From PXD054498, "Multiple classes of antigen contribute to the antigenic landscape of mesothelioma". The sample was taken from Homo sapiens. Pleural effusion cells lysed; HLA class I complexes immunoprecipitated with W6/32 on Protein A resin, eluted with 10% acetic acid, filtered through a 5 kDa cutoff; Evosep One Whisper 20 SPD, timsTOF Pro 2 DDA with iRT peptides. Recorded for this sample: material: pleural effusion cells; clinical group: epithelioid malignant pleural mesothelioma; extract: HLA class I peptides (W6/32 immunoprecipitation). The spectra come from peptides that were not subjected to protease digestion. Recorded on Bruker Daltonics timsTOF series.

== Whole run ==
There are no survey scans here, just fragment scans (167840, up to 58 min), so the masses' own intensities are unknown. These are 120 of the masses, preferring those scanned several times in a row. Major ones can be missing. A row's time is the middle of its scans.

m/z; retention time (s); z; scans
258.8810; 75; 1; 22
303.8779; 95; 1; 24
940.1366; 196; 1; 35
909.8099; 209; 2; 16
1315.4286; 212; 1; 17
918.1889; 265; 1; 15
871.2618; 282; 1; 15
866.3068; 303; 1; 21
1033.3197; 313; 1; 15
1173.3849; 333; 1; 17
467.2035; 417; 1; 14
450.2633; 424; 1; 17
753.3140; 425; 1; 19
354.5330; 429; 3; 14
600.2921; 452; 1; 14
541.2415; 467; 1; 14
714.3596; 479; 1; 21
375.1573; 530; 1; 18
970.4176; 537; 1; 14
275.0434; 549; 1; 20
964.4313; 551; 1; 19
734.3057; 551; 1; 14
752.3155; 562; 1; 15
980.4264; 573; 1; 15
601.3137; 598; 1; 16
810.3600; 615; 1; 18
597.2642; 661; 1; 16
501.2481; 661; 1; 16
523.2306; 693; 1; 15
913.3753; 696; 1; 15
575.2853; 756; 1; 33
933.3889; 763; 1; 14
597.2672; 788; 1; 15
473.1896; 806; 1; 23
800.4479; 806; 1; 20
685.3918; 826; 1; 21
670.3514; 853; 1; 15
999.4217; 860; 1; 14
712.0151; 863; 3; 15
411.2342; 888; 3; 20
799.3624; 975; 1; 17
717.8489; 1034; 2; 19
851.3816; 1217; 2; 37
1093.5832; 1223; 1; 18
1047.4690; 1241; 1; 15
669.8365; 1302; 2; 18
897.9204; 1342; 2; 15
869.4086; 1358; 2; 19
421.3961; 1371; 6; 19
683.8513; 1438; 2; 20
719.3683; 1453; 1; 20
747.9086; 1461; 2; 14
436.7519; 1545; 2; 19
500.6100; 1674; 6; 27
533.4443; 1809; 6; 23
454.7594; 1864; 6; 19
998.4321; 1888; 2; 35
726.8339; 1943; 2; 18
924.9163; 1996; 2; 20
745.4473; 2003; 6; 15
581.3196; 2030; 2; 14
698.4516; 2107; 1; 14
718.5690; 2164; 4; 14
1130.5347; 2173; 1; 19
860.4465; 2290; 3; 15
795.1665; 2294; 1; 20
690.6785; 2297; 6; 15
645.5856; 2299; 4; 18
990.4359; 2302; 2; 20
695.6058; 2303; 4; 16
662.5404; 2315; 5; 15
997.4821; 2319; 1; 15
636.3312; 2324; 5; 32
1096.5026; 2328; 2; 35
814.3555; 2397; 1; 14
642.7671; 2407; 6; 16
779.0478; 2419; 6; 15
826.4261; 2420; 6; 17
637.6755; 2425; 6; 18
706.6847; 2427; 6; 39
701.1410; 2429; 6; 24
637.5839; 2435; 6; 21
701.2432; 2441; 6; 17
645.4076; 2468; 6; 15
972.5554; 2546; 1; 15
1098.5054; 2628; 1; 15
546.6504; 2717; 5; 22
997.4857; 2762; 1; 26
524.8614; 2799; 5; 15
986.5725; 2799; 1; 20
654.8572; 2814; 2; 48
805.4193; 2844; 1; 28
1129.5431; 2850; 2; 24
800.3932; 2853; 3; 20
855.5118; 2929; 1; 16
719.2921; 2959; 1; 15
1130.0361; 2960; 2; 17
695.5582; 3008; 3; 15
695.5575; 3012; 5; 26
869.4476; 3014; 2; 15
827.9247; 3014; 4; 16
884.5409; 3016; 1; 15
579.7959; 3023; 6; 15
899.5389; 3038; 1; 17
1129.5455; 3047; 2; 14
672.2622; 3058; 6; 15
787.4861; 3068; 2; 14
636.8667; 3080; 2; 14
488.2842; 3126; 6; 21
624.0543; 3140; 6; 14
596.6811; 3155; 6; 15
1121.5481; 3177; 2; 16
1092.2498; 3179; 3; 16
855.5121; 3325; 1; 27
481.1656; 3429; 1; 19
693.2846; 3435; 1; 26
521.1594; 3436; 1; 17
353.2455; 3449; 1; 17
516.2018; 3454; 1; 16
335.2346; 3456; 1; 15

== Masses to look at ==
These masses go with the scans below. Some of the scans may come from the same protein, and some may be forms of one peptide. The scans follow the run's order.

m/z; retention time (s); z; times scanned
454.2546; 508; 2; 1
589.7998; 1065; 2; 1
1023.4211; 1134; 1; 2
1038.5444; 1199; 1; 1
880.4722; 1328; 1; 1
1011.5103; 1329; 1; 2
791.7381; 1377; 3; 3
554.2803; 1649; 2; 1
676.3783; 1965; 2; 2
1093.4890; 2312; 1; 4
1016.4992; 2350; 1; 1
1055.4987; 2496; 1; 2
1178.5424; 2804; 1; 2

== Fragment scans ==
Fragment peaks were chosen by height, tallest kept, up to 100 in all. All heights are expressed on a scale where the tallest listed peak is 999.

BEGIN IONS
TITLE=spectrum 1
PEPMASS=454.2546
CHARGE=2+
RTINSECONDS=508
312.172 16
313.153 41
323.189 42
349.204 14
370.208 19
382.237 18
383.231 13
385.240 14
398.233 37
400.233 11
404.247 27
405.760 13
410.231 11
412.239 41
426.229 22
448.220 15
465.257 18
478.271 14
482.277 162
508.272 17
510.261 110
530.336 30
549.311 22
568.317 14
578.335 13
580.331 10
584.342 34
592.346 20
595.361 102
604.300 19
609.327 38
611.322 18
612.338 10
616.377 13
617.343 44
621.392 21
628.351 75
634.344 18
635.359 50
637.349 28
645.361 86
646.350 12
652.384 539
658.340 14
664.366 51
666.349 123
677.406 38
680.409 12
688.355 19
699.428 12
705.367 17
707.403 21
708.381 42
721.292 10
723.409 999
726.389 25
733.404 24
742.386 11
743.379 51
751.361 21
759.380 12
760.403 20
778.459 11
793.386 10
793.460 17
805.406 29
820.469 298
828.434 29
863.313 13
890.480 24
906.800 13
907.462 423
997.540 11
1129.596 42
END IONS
What it could be:
1. SPAGLAVHR (confidence 99%)
From: Headcase protein homolog (HECA, Q9UBI9)
Ion assignments: 312.172 = y2, 313.153 = b4, 398.233 = a5, 410.231 = int. PAGLA, 426.229 = b5, 465.257 = y4-NH3, 482.277 = y4, 578.335 = b7-H2O, 595.361 = y5, 635.359 = y6-NH3, 652.384 = y6, 723.409 = y7, 733.404 = b8, 820.469 = y8

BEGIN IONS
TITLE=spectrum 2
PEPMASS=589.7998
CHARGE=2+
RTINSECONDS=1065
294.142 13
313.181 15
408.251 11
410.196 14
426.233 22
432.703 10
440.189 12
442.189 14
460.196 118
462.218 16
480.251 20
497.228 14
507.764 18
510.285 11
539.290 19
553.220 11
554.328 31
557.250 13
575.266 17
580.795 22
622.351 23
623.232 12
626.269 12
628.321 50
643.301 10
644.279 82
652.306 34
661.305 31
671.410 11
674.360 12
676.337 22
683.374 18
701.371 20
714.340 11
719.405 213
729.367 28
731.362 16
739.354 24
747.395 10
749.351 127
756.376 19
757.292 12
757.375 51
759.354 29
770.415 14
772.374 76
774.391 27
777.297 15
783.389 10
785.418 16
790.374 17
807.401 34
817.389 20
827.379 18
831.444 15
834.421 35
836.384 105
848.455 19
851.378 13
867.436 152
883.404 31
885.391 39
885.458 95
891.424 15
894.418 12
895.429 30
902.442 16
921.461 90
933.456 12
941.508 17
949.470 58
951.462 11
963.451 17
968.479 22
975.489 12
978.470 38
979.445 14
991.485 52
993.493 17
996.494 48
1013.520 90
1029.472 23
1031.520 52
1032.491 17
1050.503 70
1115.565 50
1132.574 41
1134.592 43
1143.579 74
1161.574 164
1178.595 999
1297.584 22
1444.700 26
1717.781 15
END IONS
What it could be:
1. KESDPSKLQF (confidence 99%)
From: Abasic site processing protein HMCES (HMCES, Q96FZ2)
Ion assignments: 294.142 = y2, 313.181 = int. PSK, 442.189 = b4-H2O, 460.196 = b4, 554.328 = int. PSKLQ, 557.250 = b5, 580.795 = parent-H2O(2+), 622.351 = y5, 626.269 = b6-H2O, 644.279 = b6, 719.405 = y6, 772.374 = b7, 817.389 = y7-NH3, 834.421 = y7, 867.436 = b8-H2O, 885.458 = b8, 921.461 = y8, 996.494 = b9-NH3, 1013.520 = b9, 1032.491 = y9-H2O, 1050.503 = y9, 1178.595 = parent

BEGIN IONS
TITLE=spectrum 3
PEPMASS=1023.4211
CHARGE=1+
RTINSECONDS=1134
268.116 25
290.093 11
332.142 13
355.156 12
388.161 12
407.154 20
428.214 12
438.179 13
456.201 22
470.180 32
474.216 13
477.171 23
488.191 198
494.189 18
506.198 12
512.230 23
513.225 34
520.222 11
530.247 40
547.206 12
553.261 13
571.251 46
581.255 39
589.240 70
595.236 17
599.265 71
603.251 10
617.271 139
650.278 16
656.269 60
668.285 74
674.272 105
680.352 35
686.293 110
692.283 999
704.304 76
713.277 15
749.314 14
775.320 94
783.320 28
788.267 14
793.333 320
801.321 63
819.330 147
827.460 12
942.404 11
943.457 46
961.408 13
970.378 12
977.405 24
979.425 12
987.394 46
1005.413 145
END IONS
What it could be:
1. TETPTSSDW (confidence 99%)
From: Glycogen synthase kinase-3 alpha (GSK3A, P49840)
Ion assignments: 290.093 = int. SSD, 332.142 = b3, 407.154 = y3, 488.191 = int. PTSSD, 494.189 = y4, 512.230 = b5-H2O, 530.247 = b5, 595.236 = y5, 599.265 = b6-H2O, 617.271 = b6, 674.272 = y6-H2O, 686.293 = b7-H2O, 692.283 = y6, 704.304 = b7, 775.320 = y7-H2O, 793.333 = y7, 801.321 = b8-H2O, 819.330 = b8, 1005.413 = parent-H2O

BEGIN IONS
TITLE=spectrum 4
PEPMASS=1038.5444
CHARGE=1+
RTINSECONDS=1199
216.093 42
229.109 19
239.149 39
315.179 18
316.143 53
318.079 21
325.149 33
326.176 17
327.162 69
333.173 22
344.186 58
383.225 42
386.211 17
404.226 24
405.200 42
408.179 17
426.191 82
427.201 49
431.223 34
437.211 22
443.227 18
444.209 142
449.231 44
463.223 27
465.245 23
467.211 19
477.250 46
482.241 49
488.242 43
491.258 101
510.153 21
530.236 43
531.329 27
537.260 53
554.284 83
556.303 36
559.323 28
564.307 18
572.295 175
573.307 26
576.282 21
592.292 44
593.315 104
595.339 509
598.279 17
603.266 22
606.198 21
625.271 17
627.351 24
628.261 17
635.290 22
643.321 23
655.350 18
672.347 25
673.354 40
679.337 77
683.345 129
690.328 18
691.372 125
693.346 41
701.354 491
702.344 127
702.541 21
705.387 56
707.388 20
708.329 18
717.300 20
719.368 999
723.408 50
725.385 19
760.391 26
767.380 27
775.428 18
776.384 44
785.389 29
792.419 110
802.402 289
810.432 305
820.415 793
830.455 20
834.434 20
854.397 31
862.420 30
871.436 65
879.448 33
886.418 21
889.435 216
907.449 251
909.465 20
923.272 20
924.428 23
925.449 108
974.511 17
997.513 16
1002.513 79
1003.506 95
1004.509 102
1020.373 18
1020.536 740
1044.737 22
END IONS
What it could be:
1. EVSQKFTSI (confidence 99%)
From: Ubiquitin thioesterase otulin (OTULIN, Q96BN8)
Ion assignments: 216.093 = int. SQ, 316.143 = b3, 326.176 = int. SQK-H2O, 344.186 = int. SQK, 404.226 = int. QKF, 426.191 = b4-H2O, 427.201 = b4-H2O iso1, 444.209 = b4, 449.231 = y4-H2O, 491.258 = int. SQKF, 554.284 = b5-H2O, 572.295 = b5, 573.307 = b5 iso1, 595.339 = y5, 691.372 = a6, 701.354 = b6-H2O, 702.344 = b6-NH3, 705.387 = y6-H2O, 719.368 = b6, 723.408 = y6, 792.419 = y7-H2O, 802.402 = b7-H2O, 810.432 = y7, 820.415 = b7, 879.448 = a8, 889.435 = b8-H2O, 907.449 = b8, 1020.536 = parent-H2O

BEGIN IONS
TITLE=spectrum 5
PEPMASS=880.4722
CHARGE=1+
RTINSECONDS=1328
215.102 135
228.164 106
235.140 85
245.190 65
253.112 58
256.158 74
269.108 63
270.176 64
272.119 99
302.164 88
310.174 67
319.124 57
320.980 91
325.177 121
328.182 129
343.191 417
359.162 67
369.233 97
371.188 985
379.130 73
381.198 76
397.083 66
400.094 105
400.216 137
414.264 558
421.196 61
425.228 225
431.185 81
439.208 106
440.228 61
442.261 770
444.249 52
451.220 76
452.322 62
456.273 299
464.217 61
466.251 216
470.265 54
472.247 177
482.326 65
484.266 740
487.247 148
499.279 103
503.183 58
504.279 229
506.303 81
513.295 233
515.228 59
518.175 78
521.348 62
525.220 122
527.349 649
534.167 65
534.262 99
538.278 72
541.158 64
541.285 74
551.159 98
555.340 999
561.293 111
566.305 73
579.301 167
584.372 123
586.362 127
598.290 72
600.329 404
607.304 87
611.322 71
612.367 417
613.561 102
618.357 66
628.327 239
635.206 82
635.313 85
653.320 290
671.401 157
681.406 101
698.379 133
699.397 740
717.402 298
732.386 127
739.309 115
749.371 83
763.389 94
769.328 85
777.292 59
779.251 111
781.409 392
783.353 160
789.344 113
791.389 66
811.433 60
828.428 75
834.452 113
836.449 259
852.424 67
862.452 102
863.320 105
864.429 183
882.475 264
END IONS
What it could be:
1. VKDVIGSY (confidence 99%)
From: Necdin (NDN, Q99608)
Ion assignments: 228.164 = b2, 269.108 = y2, 270.176 = int. VIG, 328.182 = int. DVI, 343.191 = b3, 414.264 = a4, 421.196 = y4-H2O, 425.228 = b4-NH3, 439.208 = y4, 442.261 = b4, 456.273 = int. KDVI, 527.349 = a5, 538.278 = y5, 555.340 = b5, 584.372 = a6, 612.367 = b6, 635.313 = y6-H2O, 653.320 = y6, 671.401 = a7, 681.406 = b7-H2O, 699.397 = b7, 763.389 = y7-H2O, 781.409 = y7, 862.452 = parent-H2O

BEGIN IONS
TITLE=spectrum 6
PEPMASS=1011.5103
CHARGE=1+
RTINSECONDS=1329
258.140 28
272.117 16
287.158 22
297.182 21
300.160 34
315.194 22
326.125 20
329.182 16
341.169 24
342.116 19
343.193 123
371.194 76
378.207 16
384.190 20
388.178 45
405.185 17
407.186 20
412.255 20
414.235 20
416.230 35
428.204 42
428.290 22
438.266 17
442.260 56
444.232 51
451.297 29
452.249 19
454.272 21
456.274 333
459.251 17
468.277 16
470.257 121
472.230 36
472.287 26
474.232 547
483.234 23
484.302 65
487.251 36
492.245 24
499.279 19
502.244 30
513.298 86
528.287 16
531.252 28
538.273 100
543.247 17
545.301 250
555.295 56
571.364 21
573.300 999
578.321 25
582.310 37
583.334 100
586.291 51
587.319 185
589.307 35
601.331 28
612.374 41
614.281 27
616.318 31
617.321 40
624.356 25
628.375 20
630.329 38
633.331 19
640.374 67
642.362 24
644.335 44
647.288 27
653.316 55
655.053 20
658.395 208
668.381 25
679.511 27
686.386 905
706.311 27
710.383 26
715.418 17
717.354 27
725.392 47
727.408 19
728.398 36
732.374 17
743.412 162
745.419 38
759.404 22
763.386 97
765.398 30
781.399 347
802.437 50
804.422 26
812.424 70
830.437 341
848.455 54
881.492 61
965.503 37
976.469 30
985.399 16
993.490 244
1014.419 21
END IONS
Compared with scan 5, the neutral mass is about 131.04 Da heavier. The peaks in common include that scan's y5, y6 and y7. Moved by the same mass: that scan's b3 to 474.232 (b4 here), b4 to 573.300 (b5 here), b5 to 686.386 (b6 here), b6 to 743.412 (b7 here), b7 to 830.437 (b8 here).
What it could be:
1. MVKDVIGSY (confidence 99%)
From: Necdin (NDN, Q99608)
Ion assignments: 258.140 = int. IGS, 326.125 = y3, 343.193 = int. VKD, 442.260 = int. VKDV, 456.274 = int. KDVI, 474.232 = b4, 538.273 = y5, 545.301 = a5, 555.295 = b5-H2O, 573.300 = b5, 653.316 = y6, 658.395 = a6, 668.381 = b6-H2O, 686.386 = b6, 715.418 = a7, 725.392 = b7-H2O, 743.412 = b7, 763.386 = y7-H2O, 781.399 = y7, 802.437 = a8, 812.424 = b8-H2O, 830.437 = b8, 993.490 = parent-H2O

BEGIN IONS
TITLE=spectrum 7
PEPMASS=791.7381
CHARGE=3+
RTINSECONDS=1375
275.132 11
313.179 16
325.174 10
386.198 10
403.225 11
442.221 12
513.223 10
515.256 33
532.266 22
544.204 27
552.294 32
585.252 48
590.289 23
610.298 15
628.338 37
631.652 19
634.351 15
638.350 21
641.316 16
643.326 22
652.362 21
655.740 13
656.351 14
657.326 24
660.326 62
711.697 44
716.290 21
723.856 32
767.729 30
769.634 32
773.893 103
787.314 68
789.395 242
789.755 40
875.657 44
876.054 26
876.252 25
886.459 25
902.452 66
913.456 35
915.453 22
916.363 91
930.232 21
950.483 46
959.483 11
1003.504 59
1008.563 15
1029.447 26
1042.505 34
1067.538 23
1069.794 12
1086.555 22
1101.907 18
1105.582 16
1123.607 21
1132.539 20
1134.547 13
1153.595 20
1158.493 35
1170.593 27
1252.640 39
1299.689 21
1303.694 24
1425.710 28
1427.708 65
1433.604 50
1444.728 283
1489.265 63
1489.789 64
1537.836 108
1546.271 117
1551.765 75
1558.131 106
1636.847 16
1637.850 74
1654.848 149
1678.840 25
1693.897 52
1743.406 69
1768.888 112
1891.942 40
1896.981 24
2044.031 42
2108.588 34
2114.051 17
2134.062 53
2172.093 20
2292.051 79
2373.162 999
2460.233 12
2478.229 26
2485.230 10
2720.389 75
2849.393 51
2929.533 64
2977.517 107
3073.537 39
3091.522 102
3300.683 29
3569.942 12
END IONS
What it could be: no peptide assigned

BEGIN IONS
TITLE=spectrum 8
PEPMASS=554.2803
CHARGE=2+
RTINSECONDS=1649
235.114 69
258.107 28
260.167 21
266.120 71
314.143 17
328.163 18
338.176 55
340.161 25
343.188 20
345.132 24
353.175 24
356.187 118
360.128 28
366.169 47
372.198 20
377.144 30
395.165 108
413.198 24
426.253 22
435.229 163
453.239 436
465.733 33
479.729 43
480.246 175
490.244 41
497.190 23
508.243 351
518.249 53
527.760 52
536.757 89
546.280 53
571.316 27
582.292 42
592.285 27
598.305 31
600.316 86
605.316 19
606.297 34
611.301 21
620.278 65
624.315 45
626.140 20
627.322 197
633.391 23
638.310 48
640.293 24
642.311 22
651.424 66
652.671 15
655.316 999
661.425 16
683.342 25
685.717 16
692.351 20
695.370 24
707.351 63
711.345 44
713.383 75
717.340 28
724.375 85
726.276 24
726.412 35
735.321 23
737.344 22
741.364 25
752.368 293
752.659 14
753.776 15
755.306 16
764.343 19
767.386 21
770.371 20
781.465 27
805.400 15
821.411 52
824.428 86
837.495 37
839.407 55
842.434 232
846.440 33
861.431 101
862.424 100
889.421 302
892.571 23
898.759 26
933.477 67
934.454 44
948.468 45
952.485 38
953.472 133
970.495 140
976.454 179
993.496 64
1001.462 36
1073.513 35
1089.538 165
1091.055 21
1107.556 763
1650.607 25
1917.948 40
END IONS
What it could be:
1. HQELFPHSL (confidence 99%)
From: DNA-directed RNA polymerase I subunit RPA2 (POLR1B, Q9H9Y6)
Ion assignments: 235.114 = int. PH, 258.107 = int. QE, 266.120 = b2, 328.163 = b5(2+), 338.176 = y3-H2O, 356.187 = y3, 377.144 = b3-H2O, 395.165 = b3, 435.229 = y4-H2O, 453.239 = y4, 479.729 = b8-H2O(2+), 480.246 = a4, 490.244 = b4-H2O, 508.243 = b4, 518.249 = int. QELF, 582.292 = y5-H2O, 600.316 = y5, 627.322 = a5, 655.316 = b5, 695.370 = y6-H2O, 713.383 = y6, 724.375 = a6, 735.321 = b6-NH3, 752.368 = b6, 824.428 = y7-H2O, 842.434 = y7, 861.431 = a7, 862.424 = a7 iso1, 889.421 = b7, 948.468 = a8, 952.485 = y8-H2O, 953.472 = y8-NH3, 970.495 = y8, 976.454 = b8, 1107.556 = parent

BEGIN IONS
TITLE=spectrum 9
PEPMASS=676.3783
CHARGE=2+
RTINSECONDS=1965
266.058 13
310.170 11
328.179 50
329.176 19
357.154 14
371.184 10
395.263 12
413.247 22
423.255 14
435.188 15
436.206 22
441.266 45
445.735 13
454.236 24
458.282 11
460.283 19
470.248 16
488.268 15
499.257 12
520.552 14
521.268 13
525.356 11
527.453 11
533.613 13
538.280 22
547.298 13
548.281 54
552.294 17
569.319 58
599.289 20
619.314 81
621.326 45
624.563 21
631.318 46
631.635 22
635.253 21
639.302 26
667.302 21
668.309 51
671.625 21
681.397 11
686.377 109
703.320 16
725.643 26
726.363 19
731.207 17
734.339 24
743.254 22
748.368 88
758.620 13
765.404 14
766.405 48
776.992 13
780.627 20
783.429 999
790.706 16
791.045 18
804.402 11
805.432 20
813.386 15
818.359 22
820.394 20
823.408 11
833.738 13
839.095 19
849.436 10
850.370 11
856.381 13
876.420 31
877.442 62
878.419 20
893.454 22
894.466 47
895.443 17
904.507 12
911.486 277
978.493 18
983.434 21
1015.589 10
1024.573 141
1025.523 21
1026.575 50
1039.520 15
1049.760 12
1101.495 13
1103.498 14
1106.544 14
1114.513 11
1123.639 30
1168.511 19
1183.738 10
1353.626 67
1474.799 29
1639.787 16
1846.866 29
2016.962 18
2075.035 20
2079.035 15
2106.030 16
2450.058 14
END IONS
What it could be:
1. EVVLQPPELTAR (confidence 99%)
From: Coiled-coil domain-containing protein 137 (CCDC137, Q6PK04)
Ion assignments: 310.170 = b3-H2O, 423.255 = b4-H2O, 441.266 = b4, 460.283 = y4, 538.280 = int. PPELT, 552.294 = b5-NH3, 569.319 = b5, 686.377 = y6, 766.405 = y7-NH3, 783.429 = y7, 894.466 = y8-NH3, 911.486 = y8, 1024.573 = y9, 1123.639 = y10

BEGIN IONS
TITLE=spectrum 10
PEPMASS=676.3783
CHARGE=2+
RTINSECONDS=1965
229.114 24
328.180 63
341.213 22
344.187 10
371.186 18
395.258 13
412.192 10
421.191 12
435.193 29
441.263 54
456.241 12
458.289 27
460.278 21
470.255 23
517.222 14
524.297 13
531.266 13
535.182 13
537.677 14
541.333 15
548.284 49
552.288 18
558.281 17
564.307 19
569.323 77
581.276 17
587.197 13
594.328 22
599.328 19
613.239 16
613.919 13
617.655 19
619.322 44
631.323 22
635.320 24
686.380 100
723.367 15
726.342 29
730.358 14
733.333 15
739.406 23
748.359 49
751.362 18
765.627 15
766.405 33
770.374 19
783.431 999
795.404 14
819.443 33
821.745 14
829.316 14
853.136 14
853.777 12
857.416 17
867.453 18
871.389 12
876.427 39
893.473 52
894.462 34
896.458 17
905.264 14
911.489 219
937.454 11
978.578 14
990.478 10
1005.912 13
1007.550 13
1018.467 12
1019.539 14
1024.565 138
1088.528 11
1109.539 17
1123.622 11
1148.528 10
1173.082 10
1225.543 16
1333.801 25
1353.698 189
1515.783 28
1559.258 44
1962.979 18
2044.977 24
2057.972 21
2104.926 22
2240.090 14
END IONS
Same precursor as scan 9 and at about the same time. The peaks in common include scan 9's b4, b5, y4, y6, y7, y8, y9 and y10.
What it could be:
1. EVVLQPPELTAR (confidence 99%)
From: Coiled-coil domain-containing protein 137 (CCDC137, Q6PK04)
Ion assignments: 229.114 = b2, 328.180 = b3, 341.213 = int. VLQ, 441.263 = b4, 456.241 = y8(2+), 460.278 = y4, 541.333 = a5, 552.288 = b5-NH3, 569.323 = b5, 686.380 = y6, 766.405 = y7-NH3, 783.431 = y7, 893.473 = y8-H2O, 894.462 = y8-NH3, 911.489 = y8, 1007.550 = y9-NH3, 1024.565 = y9, 1123.622 = y10

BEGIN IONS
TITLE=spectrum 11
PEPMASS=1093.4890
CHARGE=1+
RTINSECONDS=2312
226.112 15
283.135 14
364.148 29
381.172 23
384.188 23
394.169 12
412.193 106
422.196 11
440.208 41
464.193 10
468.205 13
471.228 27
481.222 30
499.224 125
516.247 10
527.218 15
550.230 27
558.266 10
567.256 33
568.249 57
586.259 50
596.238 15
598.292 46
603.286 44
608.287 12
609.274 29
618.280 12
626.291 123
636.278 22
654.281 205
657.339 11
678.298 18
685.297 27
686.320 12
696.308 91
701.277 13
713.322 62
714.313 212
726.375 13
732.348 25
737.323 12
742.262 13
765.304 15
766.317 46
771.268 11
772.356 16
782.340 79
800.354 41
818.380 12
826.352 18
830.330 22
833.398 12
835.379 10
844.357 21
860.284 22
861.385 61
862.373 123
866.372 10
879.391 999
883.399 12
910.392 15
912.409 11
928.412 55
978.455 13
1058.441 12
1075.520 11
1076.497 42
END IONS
What it could be:
1. DVPQWSSQF (confidence 99%)
From: Abasic site processing protein HMCES (HMCES, Q96FZ2)
Ion assignments: 226.112 = int. PQ, 381.172 = y3, 412.193 = int. PQW, 422.196 = b4-H2O, 440.208 = b4, 468.205 = y4, 499.224 = int. PQWS, 586.259 = int. PQWSS, 598.292 = a5, 608.287 = b5-H2O, 609.274 = b5-NH3, 626.291 = b5, 636.278 = y5-H2O, 654.281 = y5, 696.308 = b6-NH3, 713.322 = b6, 714.313 = int. PQWSSQ, 765.304 = y6-NH3, 772.356 = a7, 782.340 = y6, 800.354 = b7, 861.385 = y7-H2O, 862.373 = y7-NH3, 879.391 = y7, 910.392 = b8-H2O, 928.412 = b8, 978.455 = y8

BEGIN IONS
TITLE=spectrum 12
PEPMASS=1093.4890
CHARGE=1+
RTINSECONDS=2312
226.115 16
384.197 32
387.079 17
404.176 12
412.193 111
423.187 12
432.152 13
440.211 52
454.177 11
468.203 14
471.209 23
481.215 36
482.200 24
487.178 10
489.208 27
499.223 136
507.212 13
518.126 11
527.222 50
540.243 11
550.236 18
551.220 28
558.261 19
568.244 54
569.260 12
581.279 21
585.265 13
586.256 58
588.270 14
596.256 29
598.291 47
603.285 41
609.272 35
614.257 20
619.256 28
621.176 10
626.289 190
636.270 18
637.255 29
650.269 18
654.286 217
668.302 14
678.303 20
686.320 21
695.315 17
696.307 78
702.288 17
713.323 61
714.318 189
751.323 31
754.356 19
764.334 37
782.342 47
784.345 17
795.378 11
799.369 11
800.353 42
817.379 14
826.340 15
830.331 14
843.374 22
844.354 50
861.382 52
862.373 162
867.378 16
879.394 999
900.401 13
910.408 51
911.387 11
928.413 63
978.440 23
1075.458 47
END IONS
The same precursor as scan 11 and at about the same time. Recurring here: that scan's b5, b6, b7, b8, y4, y5, y6 and y7.
What it could be:
1. DVPQWSSQF (confidence 99%)
From: Abasic site processing protein HMCES (HMCES, Q96FZ2)
Ion assignments: 226.115 = int. PQ, 412.193 = int. PQW, 423.187 = b4-NH3, 440.211 = b4, 468.203 = y4, 489.208 = int. QWSS, 499.223 = int. PQWS, 586.256 = int. PQWSS, 598.291 = a5, 626.289 = b5, 636.270 = y5-H2O, 637.255 = y5-NH3, 654.286 = y5, 695.315 = b6-H2O, 713.323 = b6, 714.318 = int. PQWSSQ, 764.334 = y6-H2O, 782.342 = y6, 800.353 = b7, 861.382 = y7-H2O, 862.373 = y7-NH3, 879.394 = y7, 910.408 = b8-H2O, 911.387 = b8-NH3, 928.413 = b8

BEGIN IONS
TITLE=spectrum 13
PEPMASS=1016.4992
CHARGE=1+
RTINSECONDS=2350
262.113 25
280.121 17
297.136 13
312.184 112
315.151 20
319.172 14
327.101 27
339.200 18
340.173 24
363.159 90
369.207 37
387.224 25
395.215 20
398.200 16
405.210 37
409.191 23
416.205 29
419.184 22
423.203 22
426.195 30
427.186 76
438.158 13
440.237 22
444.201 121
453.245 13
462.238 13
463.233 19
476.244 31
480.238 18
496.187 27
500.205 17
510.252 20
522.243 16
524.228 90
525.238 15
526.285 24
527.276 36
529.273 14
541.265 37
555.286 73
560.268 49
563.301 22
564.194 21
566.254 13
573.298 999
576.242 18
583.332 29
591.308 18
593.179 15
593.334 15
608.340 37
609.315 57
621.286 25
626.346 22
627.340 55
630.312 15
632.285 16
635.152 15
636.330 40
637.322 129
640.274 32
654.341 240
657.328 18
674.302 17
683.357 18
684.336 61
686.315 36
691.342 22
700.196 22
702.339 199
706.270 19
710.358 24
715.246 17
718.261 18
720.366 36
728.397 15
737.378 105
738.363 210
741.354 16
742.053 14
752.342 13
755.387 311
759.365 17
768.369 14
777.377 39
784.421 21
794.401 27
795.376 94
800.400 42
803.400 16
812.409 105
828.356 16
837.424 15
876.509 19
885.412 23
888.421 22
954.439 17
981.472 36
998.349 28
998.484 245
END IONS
What it could be:
1. QSVEPLTGW (confidence 99%)
From: Thioredoxin-related transmembrane protein 4 (TMX4, Q9H1E5)
Ion assignments: 262.113 = y2, 312.184 = int. PLT, 363.159 = y3, 369.207 = int. PLTG, 416.205 = a4, 426.195 = b4-H2O, 427.186 = b4-NH3, 444.201 = b4, 476.244 = y4, 524.228 = b5-NH3, 525.238 = b5-NH3 iso1, 541.265 = b5, 555.286 = y5-H2O, 573.298 = y5, 626.346 = a6, 636.330 = b6-H2O, 637.322 = b6-NH3, 654.341 = b6, 684.336 = y6-H2O, 702.339 = y6, 737.378 = b7-H2O, 738.363 = b7-NH3, 755.387 = b7, 784.421 = a8, 794.401 = b8-H2O, 795.376 = b8-NH3, 812.409 = b8, 888.421 = y8, 998.484 = parent-H2O

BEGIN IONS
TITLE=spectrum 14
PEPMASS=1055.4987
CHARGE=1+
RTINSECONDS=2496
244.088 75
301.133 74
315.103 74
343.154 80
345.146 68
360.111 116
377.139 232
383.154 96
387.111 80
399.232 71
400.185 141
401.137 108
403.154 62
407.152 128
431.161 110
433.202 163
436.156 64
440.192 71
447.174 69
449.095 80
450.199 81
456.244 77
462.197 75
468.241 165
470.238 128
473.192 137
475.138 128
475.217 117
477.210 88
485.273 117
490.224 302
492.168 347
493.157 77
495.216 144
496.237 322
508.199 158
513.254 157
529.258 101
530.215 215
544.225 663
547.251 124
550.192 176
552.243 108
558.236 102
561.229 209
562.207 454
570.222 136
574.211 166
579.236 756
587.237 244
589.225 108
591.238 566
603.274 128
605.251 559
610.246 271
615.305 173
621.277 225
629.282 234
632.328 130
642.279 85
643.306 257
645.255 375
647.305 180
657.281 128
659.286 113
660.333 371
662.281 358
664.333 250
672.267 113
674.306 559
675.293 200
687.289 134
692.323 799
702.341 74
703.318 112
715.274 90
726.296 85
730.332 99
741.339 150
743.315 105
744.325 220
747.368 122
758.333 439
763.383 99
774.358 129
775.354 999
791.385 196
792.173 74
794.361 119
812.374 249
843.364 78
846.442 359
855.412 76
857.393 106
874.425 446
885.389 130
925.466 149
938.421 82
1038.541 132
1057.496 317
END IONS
What it could be:
1. AVIDNFDVY (confidence 99%)
From: Atrial natriuretic peptide receptor 1 (NPR1, P16066)
Ion assignments: 485.273 = a5, 496.237 = b5-NH3, 513.254 = b5, 632.328 = a6, 643.306 = b6-NH3, 657.281 = y5, 660.333 = b6, 747.368 = a7, 758.333 = b7-NH3, 775.354 = b7, 857.393 = b8-NH3, 874.425 = b8, 885.389 = y7

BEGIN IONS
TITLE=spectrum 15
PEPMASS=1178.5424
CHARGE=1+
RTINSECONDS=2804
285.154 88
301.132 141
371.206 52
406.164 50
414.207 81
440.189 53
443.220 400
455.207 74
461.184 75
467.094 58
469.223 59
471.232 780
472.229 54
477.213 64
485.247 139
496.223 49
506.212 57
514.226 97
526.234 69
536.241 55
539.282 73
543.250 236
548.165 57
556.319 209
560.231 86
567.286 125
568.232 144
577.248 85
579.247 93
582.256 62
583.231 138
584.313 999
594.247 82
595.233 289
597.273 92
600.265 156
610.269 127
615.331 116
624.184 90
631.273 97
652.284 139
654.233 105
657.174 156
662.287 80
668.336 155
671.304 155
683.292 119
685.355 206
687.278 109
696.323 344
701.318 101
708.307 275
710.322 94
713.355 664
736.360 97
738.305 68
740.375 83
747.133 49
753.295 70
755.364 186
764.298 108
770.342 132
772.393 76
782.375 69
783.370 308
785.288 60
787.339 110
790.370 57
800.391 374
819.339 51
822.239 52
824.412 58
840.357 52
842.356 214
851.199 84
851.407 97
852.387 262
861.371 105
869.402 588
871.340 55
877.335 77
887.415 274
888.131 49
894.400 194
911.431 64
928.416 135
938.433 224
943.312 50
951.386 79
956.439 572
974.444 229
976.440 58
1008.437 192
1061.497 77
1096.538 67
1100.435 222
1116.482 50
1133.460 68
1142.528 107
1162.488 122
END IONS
What it could be:
1. AVNWIESSSW (confidence 99%)
From: Hydroxymethylglutaryl-CoA synthase, cytoplasmic (HMGCS1, Q01581)
Ion assignments: 285.154 = b3, 301.132 = int. NW, 414.207 = int. NWI, 471.232 = b4, 472.229 = b4 iso1, 543.250 = int. NWIE, 556.319 = a5, 567.286 = b5-NH3, 584.313 = b5, 595.233 = y5, 685.355 = a6, 696.323 = b6-NH3, 708.307 = y6, 713.355 = b6, 772.393 = a7, 782.375 = b7-H2O, 783.370 = b7-NH3, 800.391 = b7, 869.402 = b8-H2O, 887.415 = b8, 894.400 = y7, 956.439 = b9-H2O, 974.444 = b9, 1008.437 = y8

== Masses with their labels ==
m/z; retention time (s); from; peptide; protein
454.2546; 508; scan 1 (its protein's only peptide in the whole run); SPAGLAVHR; HECA (rests on one peptide)
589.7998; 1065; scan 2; KESDPSKLQF; HMCES
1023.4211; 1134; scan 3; TETPTSSDW; GSK3A
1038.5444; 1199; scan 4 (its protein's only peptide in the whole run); EVSQKFTSI; OTULIN (rests on one peptide)
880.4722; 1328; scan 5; VKDVIGSY; NDN
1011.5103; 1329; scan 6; MVKDVIGSY; NDN
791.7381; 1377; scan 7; unknown; -
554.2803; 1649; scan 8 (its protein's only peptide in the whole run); HQELFPHSL; POLR1B (rests on one peptide)
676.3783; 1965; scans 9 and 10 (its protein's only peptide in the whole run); EVVLQPPELTAR; CCDC137 (rests on one peptide)
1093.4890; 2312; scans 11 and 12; DVPQWSSQF; HMCES
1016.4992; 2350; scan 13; QSVEPLTGW; TMX4
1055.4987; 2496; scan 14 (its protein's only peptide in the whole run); AVIDNFDVY; NPR1 (rests on one peptide)
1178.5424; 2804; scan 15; AVNWIESSSW; HMGCS1

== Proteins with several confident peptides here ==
- Scans 2, 11 and 12: 2 peptides of Abasic site processing protein HMCES (HMCES, Q96FZ2). These scans cover residues 83-92 and 310-318 of its 354 residues.
- Scans 5 and 6: 2 peptides of Necdin (NDN, Q99608). These scans cover residues 124-132 of its 321 residues.